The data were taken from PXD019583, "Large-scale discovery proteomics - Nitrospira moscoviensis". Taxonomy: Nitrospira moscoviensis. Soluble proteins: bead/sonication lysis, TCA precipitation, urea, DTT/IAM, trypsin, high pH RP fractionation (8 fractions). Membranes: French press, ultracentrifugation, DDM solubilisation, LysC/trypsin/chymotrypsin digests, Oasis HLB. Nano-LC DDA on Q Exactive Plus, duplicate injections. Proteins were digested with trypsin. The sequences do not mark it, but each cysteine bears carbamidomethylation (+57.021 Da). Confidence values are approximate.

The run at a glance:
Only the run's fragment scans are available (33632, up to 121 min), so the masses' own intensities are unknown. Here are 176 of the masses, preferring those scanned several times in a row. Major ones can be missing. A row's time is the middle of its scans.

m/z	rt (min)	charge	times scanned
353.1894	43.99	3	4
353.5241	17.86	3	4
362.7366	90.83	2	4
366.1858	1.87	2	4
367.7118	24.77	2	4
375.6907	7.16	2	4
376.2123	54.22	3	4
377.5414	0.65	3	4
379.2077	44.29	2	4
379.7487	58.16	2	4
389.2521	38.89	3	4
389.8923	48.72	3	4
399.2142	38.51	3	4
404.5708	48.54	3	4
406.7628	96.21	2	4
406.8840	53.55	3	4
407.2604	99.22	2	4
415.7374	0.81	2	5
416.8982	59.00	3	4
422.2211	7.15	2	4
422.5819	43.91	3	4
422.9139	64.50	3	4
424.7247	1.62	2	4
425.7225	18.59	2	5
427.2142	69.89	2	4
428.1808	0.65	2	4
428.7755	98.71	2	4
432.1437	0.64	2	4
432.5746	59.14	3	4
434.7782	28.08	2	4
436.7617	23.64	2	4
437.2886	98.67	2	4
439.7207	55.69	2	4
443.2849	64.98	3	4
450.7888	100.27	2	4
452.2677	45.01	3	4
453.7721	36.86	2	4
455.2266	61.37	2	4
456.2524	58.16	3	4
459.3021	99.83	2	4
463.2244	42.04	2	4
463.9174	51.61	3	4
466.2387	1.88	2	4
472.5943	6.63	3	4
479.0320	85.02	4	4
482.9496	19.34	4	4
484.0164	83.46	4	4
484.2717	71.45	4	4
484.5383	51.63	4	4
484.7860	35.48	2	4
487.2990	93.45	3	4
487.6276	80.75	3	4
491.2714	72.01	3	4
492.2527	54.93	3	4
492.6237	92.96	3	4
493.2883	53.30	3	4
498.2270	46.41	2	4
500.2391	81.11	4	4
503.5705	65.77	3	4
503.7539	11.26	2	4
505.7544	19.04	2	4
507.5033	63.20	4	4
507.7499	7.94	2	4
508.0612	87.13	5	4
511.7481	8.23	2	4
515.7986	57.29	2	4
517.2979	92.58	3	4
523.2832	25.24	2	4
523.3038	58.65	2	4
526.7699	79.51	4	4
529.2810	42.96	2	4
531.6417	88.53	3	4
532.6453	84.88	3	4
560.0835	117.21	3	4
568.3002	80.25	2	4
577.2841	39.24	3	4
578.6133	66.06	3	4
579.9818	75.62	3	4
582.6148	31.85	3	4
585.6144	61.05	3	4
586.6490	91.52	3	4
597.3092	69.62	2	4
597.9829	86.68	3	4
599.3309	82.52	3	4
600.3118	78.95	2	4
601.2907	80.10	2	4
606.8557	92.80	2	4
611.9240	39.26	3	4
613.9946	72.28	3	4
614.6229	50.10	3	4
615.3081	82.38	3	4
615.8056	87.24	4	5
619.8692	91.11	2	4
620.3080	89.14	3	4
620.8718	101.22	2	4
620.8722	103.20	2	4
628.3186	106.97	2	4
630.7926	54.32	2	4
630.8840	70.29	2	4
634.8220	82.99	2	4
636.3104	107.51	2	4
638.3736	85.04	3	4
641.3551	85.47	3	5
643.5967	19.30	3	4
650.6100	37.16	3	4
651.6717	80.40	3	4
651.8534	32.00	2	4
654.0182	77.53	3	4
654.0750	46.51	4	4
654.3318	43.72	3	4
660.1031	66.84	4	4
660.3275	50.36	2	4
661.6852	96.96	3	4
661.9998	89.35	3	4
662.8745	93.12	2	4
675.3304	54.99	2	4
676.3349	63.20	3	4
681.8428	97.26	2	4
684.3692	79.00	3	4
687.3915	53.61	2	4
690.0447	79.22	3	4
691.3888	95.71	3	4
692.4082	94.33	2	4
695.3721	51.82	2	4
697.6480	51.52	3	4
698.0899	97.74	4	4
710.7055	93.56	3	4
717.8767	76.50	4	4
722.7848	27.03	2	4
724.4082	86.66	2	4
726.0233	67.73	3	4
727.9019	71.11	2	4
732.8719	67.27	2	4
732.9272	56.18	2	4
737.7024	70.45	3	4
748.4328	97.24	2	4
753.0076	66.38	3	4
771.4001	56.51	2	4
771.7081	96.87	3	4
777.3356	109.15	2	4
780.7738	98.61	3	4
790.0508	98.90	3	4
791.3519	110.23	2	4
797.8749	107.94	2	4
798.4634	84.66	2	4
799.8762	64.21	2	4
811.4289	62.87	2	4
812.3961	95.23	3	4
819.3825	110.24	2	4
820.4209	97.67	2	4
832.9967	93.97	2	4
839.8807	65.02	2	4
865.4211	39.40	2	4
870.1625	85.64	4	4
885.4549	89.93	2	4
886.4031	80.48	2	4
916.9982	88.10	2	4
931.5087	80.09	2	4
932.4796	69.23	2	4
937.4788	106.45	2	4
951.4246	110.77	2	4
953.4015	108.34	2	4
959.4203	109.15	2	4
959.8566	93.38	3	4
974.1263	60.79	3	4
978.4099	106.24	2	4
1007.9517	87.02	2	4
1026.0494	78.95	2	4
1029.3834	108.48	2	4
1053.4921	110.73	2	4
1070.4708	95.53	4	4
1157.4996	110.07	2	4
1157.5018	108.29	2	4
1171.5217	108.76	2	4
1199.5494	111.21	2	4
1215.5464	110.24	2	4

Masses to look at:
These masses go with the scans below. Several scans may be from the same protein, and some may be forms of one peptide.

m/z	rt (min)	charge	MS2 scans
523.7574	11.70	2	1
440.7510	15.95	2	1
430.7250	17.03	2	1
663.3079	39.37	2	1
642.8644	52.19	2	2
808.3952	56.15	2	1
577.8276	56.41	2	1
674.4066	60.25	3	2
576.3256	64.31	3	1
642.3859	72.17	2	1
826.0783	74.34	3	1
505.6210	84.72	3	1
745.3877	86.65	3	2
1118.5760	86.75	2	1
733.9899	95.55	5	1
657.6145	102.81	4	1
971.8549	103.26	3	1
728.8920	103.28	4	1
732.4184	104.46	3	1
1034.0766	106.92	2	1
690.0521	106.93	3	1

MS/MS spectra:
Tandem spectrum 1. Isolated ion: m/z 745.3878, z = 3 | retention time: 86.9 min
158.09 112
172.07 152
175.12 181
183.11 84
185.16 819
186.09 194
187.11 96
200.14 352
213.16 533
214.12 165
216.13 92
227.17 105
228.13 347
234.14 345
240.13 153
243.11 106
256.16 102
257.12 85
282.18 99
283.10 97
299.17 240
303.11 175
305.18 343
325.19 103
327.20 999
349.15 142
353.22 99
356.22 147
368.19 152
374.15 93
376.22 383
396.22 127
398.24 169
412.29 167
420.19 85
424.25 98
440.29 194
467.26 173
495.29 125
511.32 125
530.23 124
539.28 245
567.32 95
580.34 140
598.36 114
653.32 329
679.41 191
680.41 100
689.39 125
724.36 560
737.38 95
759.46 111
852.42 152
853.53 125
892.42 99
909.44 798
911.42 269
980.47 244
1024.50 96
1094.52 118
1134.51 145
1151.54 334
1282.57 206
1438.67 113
Fragment annotation: 158.09: int NA-CO, 172.07: int GN, 185.16: a2, 186.09: int NA, 187.11: int SV, 200.14: int NI-CO, 213.16: b2, 214.12: int VN, 216.13: y2-H2O, 228.13: int NI, 234.14: y2, 243.11: int GNA, 256.16: int VVG, 257.12: int AGQ, 299.17: int NIA, 303.11: int MGN, 305.18: y3, 327.20: b3, 349.15: int ANY, 374.15: int MGNA, 376.22: y4, 398.24: int VNIA, 420.19: int ANYA, 440.29: b4, 511.32: b5, 539.28: y5, 580.34: b6-H2O, 598.36: b6, 653.32: y6, 679.41: b7-H2O, 724.36: y7, 852.42: y8, 892.42: y9-NH3, 909.44: y9, 980.47: y10, 1094.52: y11, 1134.51: y12-NH3, 1151.54: y12, 1282.57: y13, 1438.67: y15
Top hit: IVNIASVVGVMGNAGQANYAASK, probability 0.99
From: 3-oxoacyl-[acyl-carrier-protein] reductase (fabG, A0A0K2G836)

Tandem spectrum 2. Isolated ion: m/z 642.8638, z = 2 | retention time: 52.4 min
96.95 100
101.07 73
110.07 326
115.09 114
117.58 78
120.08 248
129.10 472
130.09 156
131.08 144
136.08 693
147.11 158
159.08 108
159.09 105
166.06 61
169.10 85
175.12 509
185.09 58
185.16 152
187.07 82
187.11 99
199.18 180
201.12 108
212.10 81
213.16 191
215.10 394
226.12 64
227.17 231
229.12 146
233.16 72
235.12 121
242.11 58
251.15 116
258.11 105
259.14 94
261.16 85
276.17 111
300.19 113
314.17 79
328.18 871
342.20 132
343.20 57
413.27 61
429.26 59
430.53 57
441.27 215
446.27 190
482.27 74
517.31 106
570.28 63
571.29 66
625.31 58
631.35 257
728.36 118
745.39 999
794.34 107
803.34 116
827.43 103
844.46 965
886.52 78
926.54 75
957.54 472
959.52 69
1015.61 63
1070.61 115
Fragment annotation: 175.12: y1, 185.16: int LV-CO, 187.11: a2, 199.18: int IL-CO, 201.12: int DI-CO, 213.16: int LV, 215.10: b2, 227.17: int IL, 229.12: int DI, 259.14: y2-NH3, 276.17: y2, 300.19: a3, 328.18: b3, 342.20: int DIL, 413.27: a4, 441.27: b4, 446.27: y4, 517.31: y5, 631.35: y6, 745.39: y7, 827.43: y8-NH3, 844.46: y8, 957.54: y9
Top hit: VDILVNNAGITR, probability 0.99
From: 3-oxoacyl-[acyl-carrier-protein] reductase (fabG, A0A0K2G836)

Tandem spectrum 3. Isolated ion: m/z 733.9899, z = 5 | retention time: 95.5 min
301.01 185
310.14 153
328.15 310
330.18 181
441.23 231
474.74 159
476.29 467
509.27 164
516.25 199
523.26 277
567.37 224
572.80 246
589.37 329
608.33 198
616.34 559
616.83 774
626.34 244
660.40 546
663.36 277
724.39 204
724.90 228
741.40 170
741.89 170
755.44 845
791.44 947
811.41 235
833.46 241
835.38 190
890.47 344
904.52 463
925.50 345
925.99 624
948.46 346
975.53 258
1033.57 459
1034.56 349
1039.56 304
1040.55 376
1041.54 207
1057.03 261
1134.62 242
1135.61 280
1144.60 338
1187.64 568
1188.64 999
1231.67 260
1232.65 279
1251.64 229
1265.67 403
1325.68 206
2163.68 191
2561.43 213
Fragment annotation: no assignments
Top hit: unassigned

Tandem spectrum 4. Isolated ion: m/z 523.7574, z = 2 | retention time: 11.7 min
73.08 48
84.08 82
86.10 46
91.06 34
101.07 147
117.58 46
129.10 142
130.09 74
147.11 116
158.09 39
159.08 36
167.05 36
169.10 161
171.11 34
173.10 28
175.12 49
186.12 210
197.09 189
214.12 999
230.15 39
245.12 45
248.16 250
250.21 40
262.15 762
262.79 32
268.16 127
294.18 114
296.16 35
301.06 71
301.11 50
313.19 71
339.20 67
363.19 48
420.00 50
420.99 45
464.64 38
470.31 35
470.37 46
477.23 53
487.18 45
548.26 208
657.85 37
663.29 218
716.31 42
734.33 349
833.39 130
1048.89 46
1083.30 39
Fragment annotation: 84.08: imm. K-NH3, 129.10: y1-H2O, 130.09: y1-NH3, 147.11: y1, 171.11: int VA, 186.12: a2, 197.09: b2-NH3, 214.12: b2, 230.15: y2-H2O, 248.16: y2, 296.16: b3-NH3, 301.11: int DAN, 313.19: b3, 363.19: y3, 477.23: y4, 548.26: y5, 663.29: y6, 716.31: y7-H2O, 734.33: y7, 833.39: y8
Top hit: VNVADANDTK, probability 0.99
From: 3-oxoacyl-[acyl-carrier-protein] reductase (fabG, A0A0K2G836)

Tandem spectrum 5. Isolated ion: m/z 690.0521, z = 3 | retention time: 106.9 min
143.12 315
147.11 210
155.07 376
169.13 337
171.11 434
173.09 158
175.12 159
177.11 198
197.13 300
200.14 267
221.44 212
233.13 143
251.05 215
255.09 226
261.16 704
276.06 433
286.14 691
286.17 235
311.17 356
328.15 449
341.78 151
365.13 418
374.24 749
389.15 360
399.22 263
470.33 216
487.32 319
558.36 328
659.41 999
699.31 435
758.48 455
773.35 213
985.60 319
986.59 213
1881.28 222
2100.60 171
Fragment annotation: 143.12: a2, 147.11: y1, 169.13: int VP-CO, 171.11: b2, 173.09: int TA, 197.13: int VP, 261.16: y3, 276.06: int CD, 286.14: b3, 311.17: int PVN, 374.24: y4, 389.15: int LCD, 399.22: b4, 487.32: y5, 558.36: y6, 659.41: y7, 758.48: y8, 985.60: y10
Top hit: GLDILCDVPVNLVTAILGGK isolated at M+1, probability 0.98
From: Chaperone protein DnaJ (dnaJ, A0A0K2GD60)

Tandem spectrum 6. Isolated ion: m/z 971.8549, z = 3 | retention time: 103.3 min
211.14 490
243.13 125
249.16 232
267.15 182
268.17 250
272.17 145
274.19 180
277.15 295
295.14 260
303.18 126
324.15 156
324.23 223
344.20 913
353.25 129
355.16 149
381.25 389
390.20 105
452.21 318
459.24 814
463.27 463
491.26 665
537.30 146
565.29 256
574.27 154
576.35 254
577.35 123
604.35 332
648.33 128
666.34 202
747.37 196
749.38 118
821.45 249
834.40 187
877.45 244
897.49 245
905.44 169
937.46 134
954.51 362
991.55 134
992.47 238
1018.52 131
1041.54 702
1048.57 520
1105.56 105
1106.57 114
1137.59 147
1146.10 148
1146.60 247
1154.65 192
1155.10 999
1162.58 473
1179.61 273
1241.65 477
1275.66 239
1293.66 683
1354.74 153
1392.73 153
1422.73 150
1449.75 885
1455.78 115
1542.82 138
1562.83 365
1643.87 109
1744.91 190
Fragment annotation: 268.17: int GPL, 324.15: int PPE, 324.23: int PLL, 344.20: b3, 355.16: int PEQ, 381.25: int GPLL, 452.21: int PPEQ, 459.24: y3, 463.27: a4, 491.26: b4, 565.29: int PPEQL, 574.27: y4, 576.35: a5, 604.35: b5, 666.34: int PPEQLT, 897.49: y7, 954.51: y8, 1041.54: y9, 1146.10: y21-H2O++, 1146.60: y21-NH3++, 1155.10: y21++, 1241.65: y11, 1354.74: y12, 1455.78: y13, 1542.82: y14, 1643.87: y15, 1744.91: y16
Top hit: PVFFLPPEQLTTSTLSISGPLLDHFR isolated at M+1, probability 0.99
From: Ribosomal RNA small subunit methyltransferase E (NITMOv2_2478, A0A0K2GD58)

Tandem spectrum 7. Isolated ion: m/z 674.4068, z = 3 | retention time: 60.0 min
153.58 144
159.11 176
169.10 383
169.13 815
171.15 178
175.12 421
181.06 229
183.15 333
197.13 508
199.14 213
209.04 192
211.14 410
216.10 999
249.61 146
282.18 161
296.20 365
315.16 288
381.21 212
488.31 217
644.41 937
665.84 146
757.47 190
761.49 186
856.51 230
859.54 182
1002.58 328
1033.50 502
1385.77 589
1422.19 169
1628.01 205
Fragment annotation: 175.12: y1, 183.15: a2, 211.14: b2, 296.20: int PVV, 488.31: y4, 644.41: y6, 856.51: y17++, 1002.58: y10, 1385.77: y14
Top hit: LPVVVKPASQGSTIGVTIVR, probability 0.90
From: D-alanine--D-alanine ligase (ddlB, A0A0K2G7W2)

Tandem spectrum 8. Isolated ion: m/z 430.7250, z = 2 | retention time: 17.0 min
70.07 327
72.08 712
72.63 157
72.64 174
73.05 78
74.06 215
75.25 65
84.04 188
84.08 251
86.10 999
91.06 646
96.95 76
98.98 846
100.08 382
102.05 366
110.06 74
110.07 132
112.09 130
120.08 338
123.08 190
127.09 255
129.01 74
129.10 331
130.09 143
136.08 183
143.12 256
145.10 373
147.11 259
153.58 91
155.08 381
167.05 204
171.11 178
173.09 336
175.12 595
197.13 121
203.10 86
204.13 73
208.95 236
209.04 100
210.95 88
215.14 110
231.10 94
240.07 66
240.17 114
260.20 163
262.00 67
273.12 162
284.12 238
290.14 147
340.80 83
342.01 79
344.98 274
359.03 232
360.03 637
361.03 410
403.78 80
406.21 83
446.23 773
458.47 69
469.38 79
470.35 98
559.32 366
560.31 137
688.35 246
Fragment annotation: 72.08: imm. V, 74.06: imm. T, 84.04: imm. E-H2O, 86.10: imm. L/I, 102.05: imm. E, 112.09: imm. R-NH3, 145.10: a2, 155.08: b2-H2O, 173.09: b2, 175.12: y1, 273.12: y2-NH3, 284.12: b3-H2O, 290.14: y2, 446.23: y4, 559.32: y5, 688.35: y6
Top hit: ATELGVDR, probability 0.99
From: Ribosomal RNA small subunit methyltransferase E (NITMOv2_2478, A0A0K2GD58)

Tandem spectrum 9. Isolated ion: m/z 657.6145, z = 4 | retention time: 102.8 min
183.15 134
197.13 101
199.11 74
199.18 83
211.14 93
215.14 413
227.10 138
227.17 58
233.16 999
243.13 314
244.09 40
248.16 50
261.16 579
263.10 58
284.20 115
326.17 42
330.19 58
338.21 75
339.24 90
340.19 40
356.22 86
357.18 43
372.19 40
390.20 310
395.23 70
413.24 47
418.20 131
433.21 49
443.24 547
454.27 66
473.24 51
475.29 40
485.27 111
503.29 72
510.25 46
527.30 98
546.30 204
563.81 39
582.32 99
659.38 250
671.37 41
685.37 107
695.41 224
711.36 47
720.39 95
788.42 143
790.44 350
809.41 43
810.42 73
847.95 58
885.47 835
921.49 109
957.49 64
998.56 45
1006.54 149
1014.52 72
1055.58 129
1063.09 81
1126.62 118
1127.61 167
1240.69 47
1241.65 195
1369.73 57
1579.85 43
Fragment annotation: 183.15: int PL-CO, 199.11: int PE-CO, 199.18: int IL-CO, 211.14: int PL, 215.14: int LE-CO, 227.10: int PE, 227.17: int IL, 233.16: a2, 243.13: int LE, 244.09: int QD, 261.16: b2, 263.10: int FD, 284.20: int ILG, 326.17: int DPL, 330.19: y5++, 338.21: int LEI-H2O, 339.24: int PLK, 340.19: int LPE, 356.22: int LEI, 357.18: int DAGL, 372.19: b3-H2O, 390.20: b3, 413.24: int EILG, 418.20: y3, 433.21: int GIFD, 443.24: y7++, 454.27: int DPLK, 473.24: int IFDP, 485.27: b4-H2O, 503.29: b4, 527.30: y14+++, 546.30: y4, 563.81: y10++, 582.32: int PLKDAG, 659.38: y5, 671.37: y18+++, 685.37: y12++, 711.36: int PELKQD, 788.42: y6, 790.44: y14++, 847.95: y15++, 885.47: y7, 921.49: y16++, 998.56: y8, 1006.54: y18++, 1055.58: y9, 1063.09: y19++, 1126.62: y10, 1127.61: b10-H2O, 1240.69: y22++, 1241.65: y11, 1369.73: y12
Top hit: FLEILGIFDPLKDAGLPELKQDR, probability 0.99
From: Small ribosomal subunit protein bS16 (rpsP, A0A0K2GGK0)

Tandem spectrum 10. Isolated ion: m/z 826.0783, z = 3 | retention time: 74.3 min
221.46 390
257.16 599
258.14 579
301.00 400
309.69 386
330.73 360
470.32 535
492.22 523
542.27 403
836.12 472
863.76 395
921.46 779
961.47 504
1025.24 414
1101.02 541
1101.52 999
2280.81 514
Fragment annotation: 257.16: y2-H2O, 258.14: y2-NH3, 492.22: b4, 921.46: b17++, 961.47: b9, 1101.02: b20++, 1101.52: b20++ M+1
Top hit: RGYDAVAIDVGDRLPQDLMDQK isolated at M+1, probability 0.60
From: D-alanine--D-alanine ligase (ddlB, A0A0K2G7W2), if the peptide is right

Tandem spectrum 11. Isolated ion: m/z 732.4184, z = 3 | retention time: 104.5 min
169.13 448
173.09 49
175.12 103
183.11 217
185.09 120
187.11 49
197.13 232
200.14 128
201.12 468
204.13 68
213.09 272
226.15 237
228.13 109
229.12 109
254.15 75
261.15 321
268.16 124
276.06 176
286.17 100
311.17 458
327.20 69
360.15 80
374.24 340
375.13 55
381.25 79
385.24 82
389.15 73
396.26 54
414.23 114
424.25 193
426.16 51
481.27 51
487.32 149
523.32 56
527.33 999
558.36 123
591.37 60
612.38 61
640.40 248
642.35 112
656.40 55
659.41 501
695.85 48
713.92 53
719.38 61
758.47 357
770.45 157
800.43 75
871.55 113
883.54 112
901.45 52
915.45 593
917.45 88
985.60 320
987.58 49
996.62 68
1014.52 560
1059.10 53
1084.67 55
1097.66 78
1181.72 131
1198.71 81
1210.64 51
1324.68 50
Fragment annotation: 169.13: int VP-CO, 173.09: int TA, 183.11: int VT-H2O, 187.11: y2-NH3, 197.13: int VP, 200.14: int NL-CO, 201.12: int VT, 204.13: y2, 228.13: int NL, 261.15: y3, 268.16: int TAI-H2O, 276.06: int CD, 286.17: int TAI, 311.17: int PVN, 327.20: int VNL, 374.24: y4, 375.13: int CDV, 385.24: int LVTA, 389.15: int LCD, 414.23: b4, 424.25: int PVNL, 487.32: y5, 523.32: int PVNLV, 558.36: y6, 591.37: y12++, 640.40: b6, 659.41: y7, 719.38: b13++, 758.47: y8, 800.43: b7, 871.55: y9, 915.45: b8, 985.60: y10, 1014.52: b9, 1084.67: y11, 1181.72: y12, 1210.64: b11, 1324.68: b12
Top hit: KGLDILCDVPVNLVTAILGGK, probability 0.99
From: Chaperone protein DnaJ (dnaJ, A0A0K2GD60)
Looks chimeric with: EVPDFPKPGILFYDITTLLKDPAALR (4+, m/z 733.15): 175.12: y1, 229.12: b2, 527.33: y5, 642.35: y6, 770.45: y7, 1097.66: y10, 1198.71: y11

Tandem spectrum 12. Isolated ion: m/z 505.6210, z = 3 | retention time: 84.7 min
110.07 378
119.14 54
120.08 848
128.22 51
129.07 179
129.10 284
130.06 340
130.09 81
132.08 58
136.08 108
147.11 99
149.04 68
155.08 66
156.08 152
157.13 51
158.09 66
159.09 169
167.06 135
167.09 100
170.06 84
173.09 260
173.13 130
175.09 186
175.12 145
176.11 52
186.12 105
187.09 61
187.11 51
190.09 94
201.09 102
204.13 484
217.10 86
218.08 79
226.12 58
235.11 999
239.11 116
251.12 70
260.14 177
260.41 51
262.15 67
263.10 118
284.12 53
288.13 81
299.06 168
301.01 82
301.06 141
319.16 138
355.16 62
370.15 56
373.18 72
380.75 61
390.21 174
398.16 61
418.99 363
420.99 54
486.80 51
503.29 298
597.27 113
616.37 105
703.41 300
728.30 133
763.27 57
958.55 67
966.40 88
Fragment annotation: 158.09: y1-NH3, 173.09: a2, 175.12: y1, 201.09: b2, 262.15: y2, 284.12: b3-H2O, 355.16: b4-H2O, 373.18: b4, 390.21: y3, 503.29: y4, 616.37: y5, 703.41: y6, 958.55: y9
Top hit: AETAAIAALSILQSR, probability 0.99
From: Ribosomal RNA small subunit methyltransferase E (NITMOv2_2478, A0A0K2GD58)

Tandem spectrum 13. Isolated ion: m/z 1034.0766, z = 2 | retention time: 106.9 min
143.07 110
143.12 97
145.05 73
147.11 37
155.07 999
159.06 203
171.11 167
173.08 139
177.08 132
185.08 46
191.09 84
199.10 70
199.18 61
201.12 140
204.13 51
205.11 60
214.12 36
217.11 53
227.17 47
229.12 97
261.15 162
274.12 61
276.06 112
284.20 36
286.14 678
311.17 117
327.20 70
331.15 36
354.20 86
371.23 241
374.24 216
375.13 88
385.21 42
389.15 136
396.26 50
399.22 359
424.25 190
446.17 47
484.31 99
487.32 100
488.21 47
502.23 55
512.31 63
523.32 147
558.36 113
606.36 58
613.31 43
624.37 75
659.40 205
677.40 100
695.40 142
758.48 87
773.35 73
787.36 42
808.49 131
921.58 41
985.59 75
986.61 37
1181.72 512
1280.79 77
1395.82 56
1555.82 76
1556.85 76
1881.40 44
Against scan 11, the neutral mass is about 128.09 Da lighter. The peaks in common include that scan's y3, y4, y5, y6, y7, y8, y10 and y12. Shifted by that mass: that scan's b4 to 286.14 (b3 here), b6 to 512.31 (b5 here), b8 to 787.36 (b7 here).
Fragment annotation: 143.12: a2, 147.11: y1, 171.11: b2, 204.13: y2, 261.15: y3, 284.20: int ILG, 286.14: b3, 311.17: int PVN, 327.20: int VNL, 371.23: a4, 374.24: y4, 375.13: int CDV, 389.15: int LCD, 399.22: b4, 424.25: int PVNL, 484.31: a5, 487.32: y5, 488.21: int LCDV, 502.23: int DILC, 512.31: b5, 523.32: int PVNLV, 558.36: y6, 624.37: int PVNLVT, 659.40: y7, 758.48: y8, 787.36: b7, 985.59: y10, 1181.72: y12, 1280.79: y13, 1395.82: y14, 1555.82: y15
Top hit: GLDILCDVPVNLVTAILGGK, probability 0.99
From: Chaperone protein DnaJ (dnaJ, A0A0K2GD60)

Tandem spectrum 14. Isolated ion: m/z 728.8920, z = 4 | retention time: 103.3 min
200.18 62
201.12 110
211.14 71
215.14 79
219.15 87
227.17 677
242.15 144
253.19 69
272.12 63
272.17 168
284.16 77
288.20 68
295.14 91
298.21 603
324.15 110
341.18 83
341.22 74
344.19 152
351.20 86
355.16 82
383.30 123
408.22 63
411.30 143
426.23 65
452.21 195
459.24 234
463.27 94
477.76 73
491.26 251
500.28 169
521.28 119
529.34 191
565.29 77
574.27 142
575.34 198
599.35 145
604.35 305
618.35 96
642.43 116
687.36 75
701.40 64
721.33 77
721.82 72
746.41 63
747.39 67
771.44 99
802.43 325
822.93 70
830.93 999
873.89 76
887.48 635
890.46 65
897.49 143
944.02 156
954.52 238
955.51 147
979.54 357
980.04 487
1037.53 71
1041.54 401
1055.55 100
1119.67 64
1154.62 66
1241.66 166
Fragment annotation: 324.15: int PPE, 344.19: b3, 355.16: int PEQ, 408.22: int FFL, 452.21: int PPEQ, 459.24: y3, 463.27: a4, 477.76: y8++, 491.26: b4, 521.28: y9++, 565.29: int PPEQL, 574.27: y4, 604.35: b5, 687.36: y5, 701.40: b6, 897.49: y7, 954.52: y8, 1037.53: b9-H2O, 1041.54: y9, 1055.55: b9, 1154.62: y10, 1241.66: y11
Top hit: PVFFLPPEQLTTSTLSISGPLLDHFR, probability 0.99
From: Ribosomal RNA small subunit methyltransferase E (NITMOv2_2478, A0A0K2GD58)

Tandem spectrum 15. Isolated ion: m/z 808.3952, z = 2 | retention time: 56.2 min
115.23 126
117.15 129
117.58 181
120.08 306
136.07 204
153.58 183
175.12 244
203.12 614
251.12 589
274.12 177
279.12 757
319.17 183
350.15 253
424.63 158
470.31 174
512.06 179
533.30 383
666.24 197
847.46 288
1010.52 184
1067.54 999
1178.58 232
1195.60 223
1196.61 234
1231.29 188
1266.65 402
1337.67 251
Fragment annotation: 120.08: imm. F, 136.07: imm. Y, 175.12: y1, 251.12: a2, 274.12: int MAA, 279.12: b2, 319.17: y3, 350.15: b3, 533.30: y5, 847.46: y8, 1010.52: y9, 1067.54: y10, 1178.58: y11-NH3, 1195.60: y11, 1196.61: y11 M+1, 1266.65: y12, 1337.67: y13
Top hit: FMAAQGYNTVTLGSR, probability 0.99
From: Ribosomal RNA small subunit methyltransferase E (NITMOv2_2478, A0A0K2GD58)

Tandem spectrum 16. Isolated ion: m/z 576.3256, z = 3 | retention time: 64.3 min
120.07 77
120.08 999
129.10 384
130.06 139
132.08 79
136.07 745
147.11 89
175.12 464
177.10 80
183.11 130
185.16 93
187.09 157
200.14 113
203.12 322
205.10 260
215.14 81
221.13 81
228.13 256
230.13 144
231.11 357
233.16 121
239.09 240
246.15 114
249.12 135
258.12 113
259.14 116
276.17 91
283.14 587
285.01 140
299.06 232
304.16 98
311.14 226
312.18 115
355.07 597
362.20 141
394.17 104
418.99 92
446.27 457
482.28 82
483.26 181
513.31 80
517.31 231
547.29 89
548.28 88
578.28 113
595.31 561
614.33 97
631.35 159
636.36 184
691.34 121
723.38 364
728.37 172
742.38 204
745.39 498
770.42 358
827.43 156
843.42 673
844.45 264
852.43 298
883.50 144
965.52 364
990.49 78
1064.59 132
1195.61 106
Against scan 2, the neutral mass is about 442.24 Da heavier. Shared peaks include scan 2's y1, y2, y4, y5, y6, y7 and y8. Moved by the same mass: scan 2's b3 to 770.42 (b7 here), b4 to 883.50 (b8 here).
Fragment annotation: 175.12: y1, 230.13: a2, 258.12: b2, 259.14: y2-NH3, 276.17: y2, 446.27: y4, 517.31: y5, 614.33: y6-NH3, 631.35: y6, 728.37: y7-NH3, 745.39: y7, 770.42: b7, 827.43: y8-NH3, 844.45: y8, 883.50: b8
Top hit: AWGKVDILVNNAGITR, probability 0.90
From: 3-oxoacyl-[acyl-carrier-protein] reductase (fabG, A0A0K2G836)
Looks chimeric with: FGVQVMVLESGPHVAR (3+, m/z 575.97): 205.10: b2, 246.15: y2, 304.16: b3, 482.28: y4, 636.36: y6, 723.38: y7, 852.43: y8, 965.52: y9, 1064.59: y10

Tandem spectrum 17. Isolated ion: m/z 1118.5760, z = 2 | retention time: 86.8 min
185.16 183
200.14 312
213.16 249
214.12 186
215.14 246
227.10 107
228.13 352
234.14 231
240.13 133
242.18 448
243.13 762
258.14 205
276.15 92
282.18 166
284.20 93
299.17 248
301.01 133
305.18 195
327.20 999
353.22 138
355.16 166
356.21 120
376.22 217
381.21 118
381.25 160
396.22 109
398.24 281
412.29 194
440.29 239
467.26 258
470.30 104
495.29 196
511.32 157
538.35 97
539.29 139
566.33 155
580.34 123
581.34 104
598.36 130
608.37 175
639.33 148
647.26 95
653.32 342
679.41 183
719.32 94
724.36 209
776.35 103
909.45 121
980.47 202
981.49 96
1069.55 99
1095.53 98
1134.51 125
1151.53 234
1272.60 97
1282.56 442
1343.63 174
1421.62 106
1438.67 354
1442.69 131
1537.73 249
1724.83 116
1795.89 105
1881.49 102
Fragment annotation: 185.16: a2, 200.14: int NI-CO, 213.16: b2, 214.12: int VN, 228.13: int NI, 234.14: y2, 240.13: int ASV-H2O, 258.14: int ASV, 299.17: int NIA, 305.18: y3, 327.20: b3, 376.22: y4, 398.24: int VNIA, 440.29: b4, 511.32: b5, 539.29: y5, 580.34: b6-H2O, 598.36: b6, 653.32: y6, 679.41: b7-H2O, 724.36: y7, 909.45: y9, 980.47: y10, 1134.51: y12-NH3, 1151.53: y12, 1282.56: y13, 1421.62: y15-NH3, 1438.67: y15, 1537.73: y16
Top hit: IVNIASVVGVMGNAGQANYAASK isolated at M+2, probability 0.99
From: 3-oxoacyl-[acyl-carrier-protein] reductase (fabG, A0A0K2G836)

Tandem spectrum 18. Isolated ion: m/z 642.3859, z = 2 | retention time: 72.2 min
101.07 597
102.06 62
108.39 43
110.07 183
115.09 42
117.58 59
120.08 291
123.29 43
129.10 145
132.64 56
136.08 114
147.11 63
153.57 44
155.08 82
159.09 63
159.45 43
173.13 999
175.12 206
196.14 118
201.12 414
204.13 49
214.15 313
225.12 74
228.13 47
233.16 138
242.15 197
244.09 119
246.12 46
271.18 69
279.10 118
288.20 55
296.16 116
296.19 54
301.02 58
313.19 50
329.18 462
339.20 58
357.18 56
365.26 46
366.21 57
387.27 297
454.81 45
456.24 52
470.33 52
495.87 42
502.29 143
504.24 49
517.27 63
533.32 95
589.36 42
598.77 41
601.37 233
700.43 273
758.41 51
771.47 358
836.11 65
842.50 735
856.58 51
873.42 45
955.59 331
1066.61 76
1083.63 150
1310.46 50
Fragment annotation: 101.07: a1, 129.10: y1-H2O, 147.11: y1, 214.15: a2, 225.12: b2-NH3, 242.15: b2, 502.29: y5, 601.37: y6
Top hit: QILTNLVGNAIK, probability 0.55
From: Sensory/regulatory protein RpfC (NITMOv2_0511, A0A0K2G8N6), if the peptide is right

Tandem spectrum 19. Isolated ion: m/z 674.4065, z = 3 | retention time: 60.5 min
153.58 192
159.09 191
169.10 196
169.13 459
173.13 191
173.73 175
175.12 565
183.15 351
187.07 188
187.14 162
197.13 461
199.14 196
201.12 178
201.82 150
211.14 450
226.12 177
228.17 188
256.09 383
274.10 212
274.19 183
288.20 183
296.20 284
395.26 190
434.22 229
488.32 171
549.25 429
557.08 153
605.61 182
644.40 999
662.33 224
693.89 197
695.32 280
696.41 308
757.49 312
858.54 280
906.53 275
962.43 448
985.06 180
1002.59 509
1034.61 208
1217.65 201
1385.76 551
The same precursor as scan 7 and at about the same time. Shared peaks include scan 7's b2, y1, y4, y6, y10 and y14.
Fragment annotation: 175.12: y1, 183.15: a2, 211.14: b2, 274.19: y2, 296.20: int PVV, 395.26: int PVVV, 488.32: y4, 644.40: y6, 757.49: y7, 858.54: y8, 1002.59: y10, 1385.76: y14
Top hit: LPVVVKPASQGSTIGVTIVR, probability 0.90
From: D-alanine--D-alanine ligase (ddlB, A0A0K2G7W2)

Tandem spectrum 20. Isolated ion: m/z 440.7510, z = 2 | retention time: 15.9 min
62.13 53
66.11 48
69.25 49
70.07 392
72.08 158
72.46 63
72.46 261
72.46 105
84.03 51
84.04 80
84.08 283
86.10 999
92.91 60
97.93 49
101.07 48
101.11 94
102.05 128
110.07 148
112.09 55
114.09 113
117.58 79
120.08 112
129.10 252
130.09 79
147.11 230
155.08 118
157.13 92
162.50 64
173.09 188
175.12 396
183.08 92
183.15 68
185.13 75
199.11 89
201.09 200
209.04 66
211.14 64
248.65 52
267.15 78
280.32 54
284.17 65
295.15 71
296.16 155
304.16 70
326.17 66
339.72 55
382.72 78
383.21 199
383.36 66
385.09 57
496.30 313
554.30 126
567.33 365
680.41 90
Fragment annotation: 84.04: imm. E-H2O, 86.10: imm. L/I, 102.05: a1, 110.07: imm. H, 112.09: imm. R-NH3, 157.13: int AL-CO, 173.09: a2, 175.12: y1, 183.08: b2-H2O, 185.13: int AL, 201.09: b2, 248.65: y4++, 284.17: y5++, 295.15: y2-NH3, 296.16: b3-H2O, 383.21: y3, 496.30: y4, 567.33: y5, 680.41: y6
Top hit: EALALAHR, probability 0.99
From: D-alanine--D-alanine ligase (ddlB, A0A0K2G7W2)

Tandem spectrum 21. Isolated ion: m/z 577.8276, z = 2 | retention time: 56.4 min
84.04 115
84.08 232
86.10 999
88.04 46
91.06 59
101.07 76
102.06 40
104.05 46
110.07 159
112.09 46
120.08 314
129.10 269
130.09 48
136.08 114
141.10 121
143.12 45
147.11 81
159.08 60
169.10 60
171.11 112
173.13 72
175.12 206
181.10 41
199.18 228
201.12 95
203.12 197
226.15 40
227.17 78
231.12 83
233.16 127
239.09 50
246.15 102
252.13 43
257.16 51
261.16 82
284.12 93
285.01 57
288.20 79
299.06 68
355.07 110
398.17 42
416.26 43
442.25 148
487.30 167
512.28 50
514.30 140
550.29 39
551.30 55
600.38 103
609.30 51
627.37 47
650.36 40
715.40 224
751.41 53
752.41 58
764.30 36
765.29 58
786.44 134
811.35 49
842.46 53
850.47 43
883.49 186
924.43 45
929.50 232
Fragment annotation: 86.10: imm. L/I, 88.04: imm. D, 112.09: imm. R-NH3, 143.12: a2, 171.11: b2, 175.12: y1, 257.16: y2-NH3, 284.12: int PAD, 416.26: y4, 442.25: y9++, 487.30: y5, 512.28: y11-H2O++, 600.38: y6, 715.40: y7, 786.44: y8, 883.49: y9
Top hit: LGTPADIAAAVR, probability 0.99
From: 3-oxoacyl-[acyl-carrier-protein] reductase (fabG, A0A0K2G836)

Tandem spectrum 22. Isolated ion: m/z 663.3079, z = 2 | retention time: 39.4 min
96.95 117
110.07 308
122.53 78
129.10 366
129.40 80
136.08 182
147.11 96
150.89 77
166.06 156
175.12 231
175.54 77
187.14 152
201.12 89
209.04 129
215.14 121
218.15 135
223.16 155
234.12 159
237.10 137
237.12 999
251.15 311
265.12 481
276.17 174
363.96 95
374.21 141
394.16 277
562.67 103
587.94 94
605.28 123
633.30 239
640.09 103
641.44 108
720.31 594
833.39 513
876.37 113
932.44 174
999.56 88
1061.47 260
Fragment annotation: 136.08: imm. Y, 175.12: y1, 237.12: a2, 265.12: b2, 374.21: y4, 394.16: b3, 720.31: y7, 833.39: y8
Top hit: TYEVLGCEGAAR, probability 0.99
From: D-alanine--D-alanine ligase (ddlB, A0A0K2G7W2)

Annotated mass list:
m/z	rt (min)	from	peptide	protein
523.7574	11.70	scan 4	VNVADANDTK	fabG
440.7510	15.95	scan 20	EALALAHR	ddlB
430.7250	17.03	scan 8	ATELGVDR	Ribosomal RNA small subunit methyltransferase E (A0A0K2GD58)
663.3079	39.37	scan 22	TYEVLGCEGAAR	ddlB
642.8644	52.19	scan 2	VDILVNNAGITR	fabG
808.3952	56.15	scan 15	FMAAQGYNTVTLGSR	Ribosomal RNA small subunit methyltransferase E (A0A0K2GD58)
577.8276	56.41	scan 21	LGTPADIAAAVR	fabG
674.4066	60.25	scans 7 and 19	LPVVVKPASQGSTIGVTIVR	ddlB
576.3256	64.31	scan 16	AWGKVDILVNNAGITR	fabG
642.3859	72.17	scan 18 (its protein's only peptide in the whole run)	QILTNLVGNAIK (uncertain)	Sensory/regulatory protein RpfC (A0A0K2G8N6), if the peptide is right (rests on one peptide)
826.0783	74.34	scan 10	RGYDAVAIDVGDRLPQDLMDQK isolated at M+1 (uncertain)	ddlB, if the peptide is right
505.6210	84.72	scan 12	AETAAIAALSILQSR	Ribosomal RNA small subunit methyltransferase E (A0A0K2GD58)
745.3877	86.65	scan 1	IVNIASVVGVMGNAGQANYAASK	fabG
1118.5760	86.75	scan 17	IVNIASVVGVMGNAGQANYAASK isolated at M+2	fabG
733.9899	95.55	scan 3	unknown	-
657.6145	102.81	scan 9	FLEILGIFDPLKDAGLPELKQDR	rpsP
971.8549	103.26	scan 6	PVFFLPPEQLTTSTLSISGPLLDHFR isolated at M+1	Ribosomal RNA small subunit methyltransferase E (A0A0K2GD58)
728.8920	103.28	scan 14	PVFFLPPEQLTTSTLSISGPLLDHFR	Ribosomal RNA small subunit methyltransferase E (A0A0K2GD58)
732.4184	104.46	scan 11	KGLDILCDVPVNLVTAILGGK	dnaJ
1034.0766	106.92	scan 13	GLDILCDVPVNLVTAILGGK	dnaJ
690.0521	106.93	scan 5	GLDILCDVPVNLVTAILGGK isolated at M+1	dnaJ

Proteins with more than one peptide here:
- Scans 1, 2, 4, 16, 17 and 21: 5 peptides of 3-oxoacyl-[acyl-carrier-protein] reductase (fabG, A0A0K2G836). These scans cover residues 61-70, 79-94, 136-158 and 212-223 of its 247 residues.
- Scans 5, 11 and 13: 2 peptides of Chaperone protein DnaJ (dnaJ, A0A0K2GD60). These scans cover residues 266-286 of its 375 residues.
- Scans 6, 8, 12, 14 and 15: 4 peptides of Ribosomal RNA small subunit methyltransferase E (NITMOv2_2478, A0A0K2GD58). These scans cover residues 2-27, 96-103, 207-221 and 225-239 of its 244 residues.
- Scans 7, 19, 20 and 22: 3 peptides of D-alanine--D-alanine ligase (ddlB, A0A0K2G7W2). These scans cover residues 143-162, 169-176 and 253-264 of its 329 residues. Scan 10 may belong here too.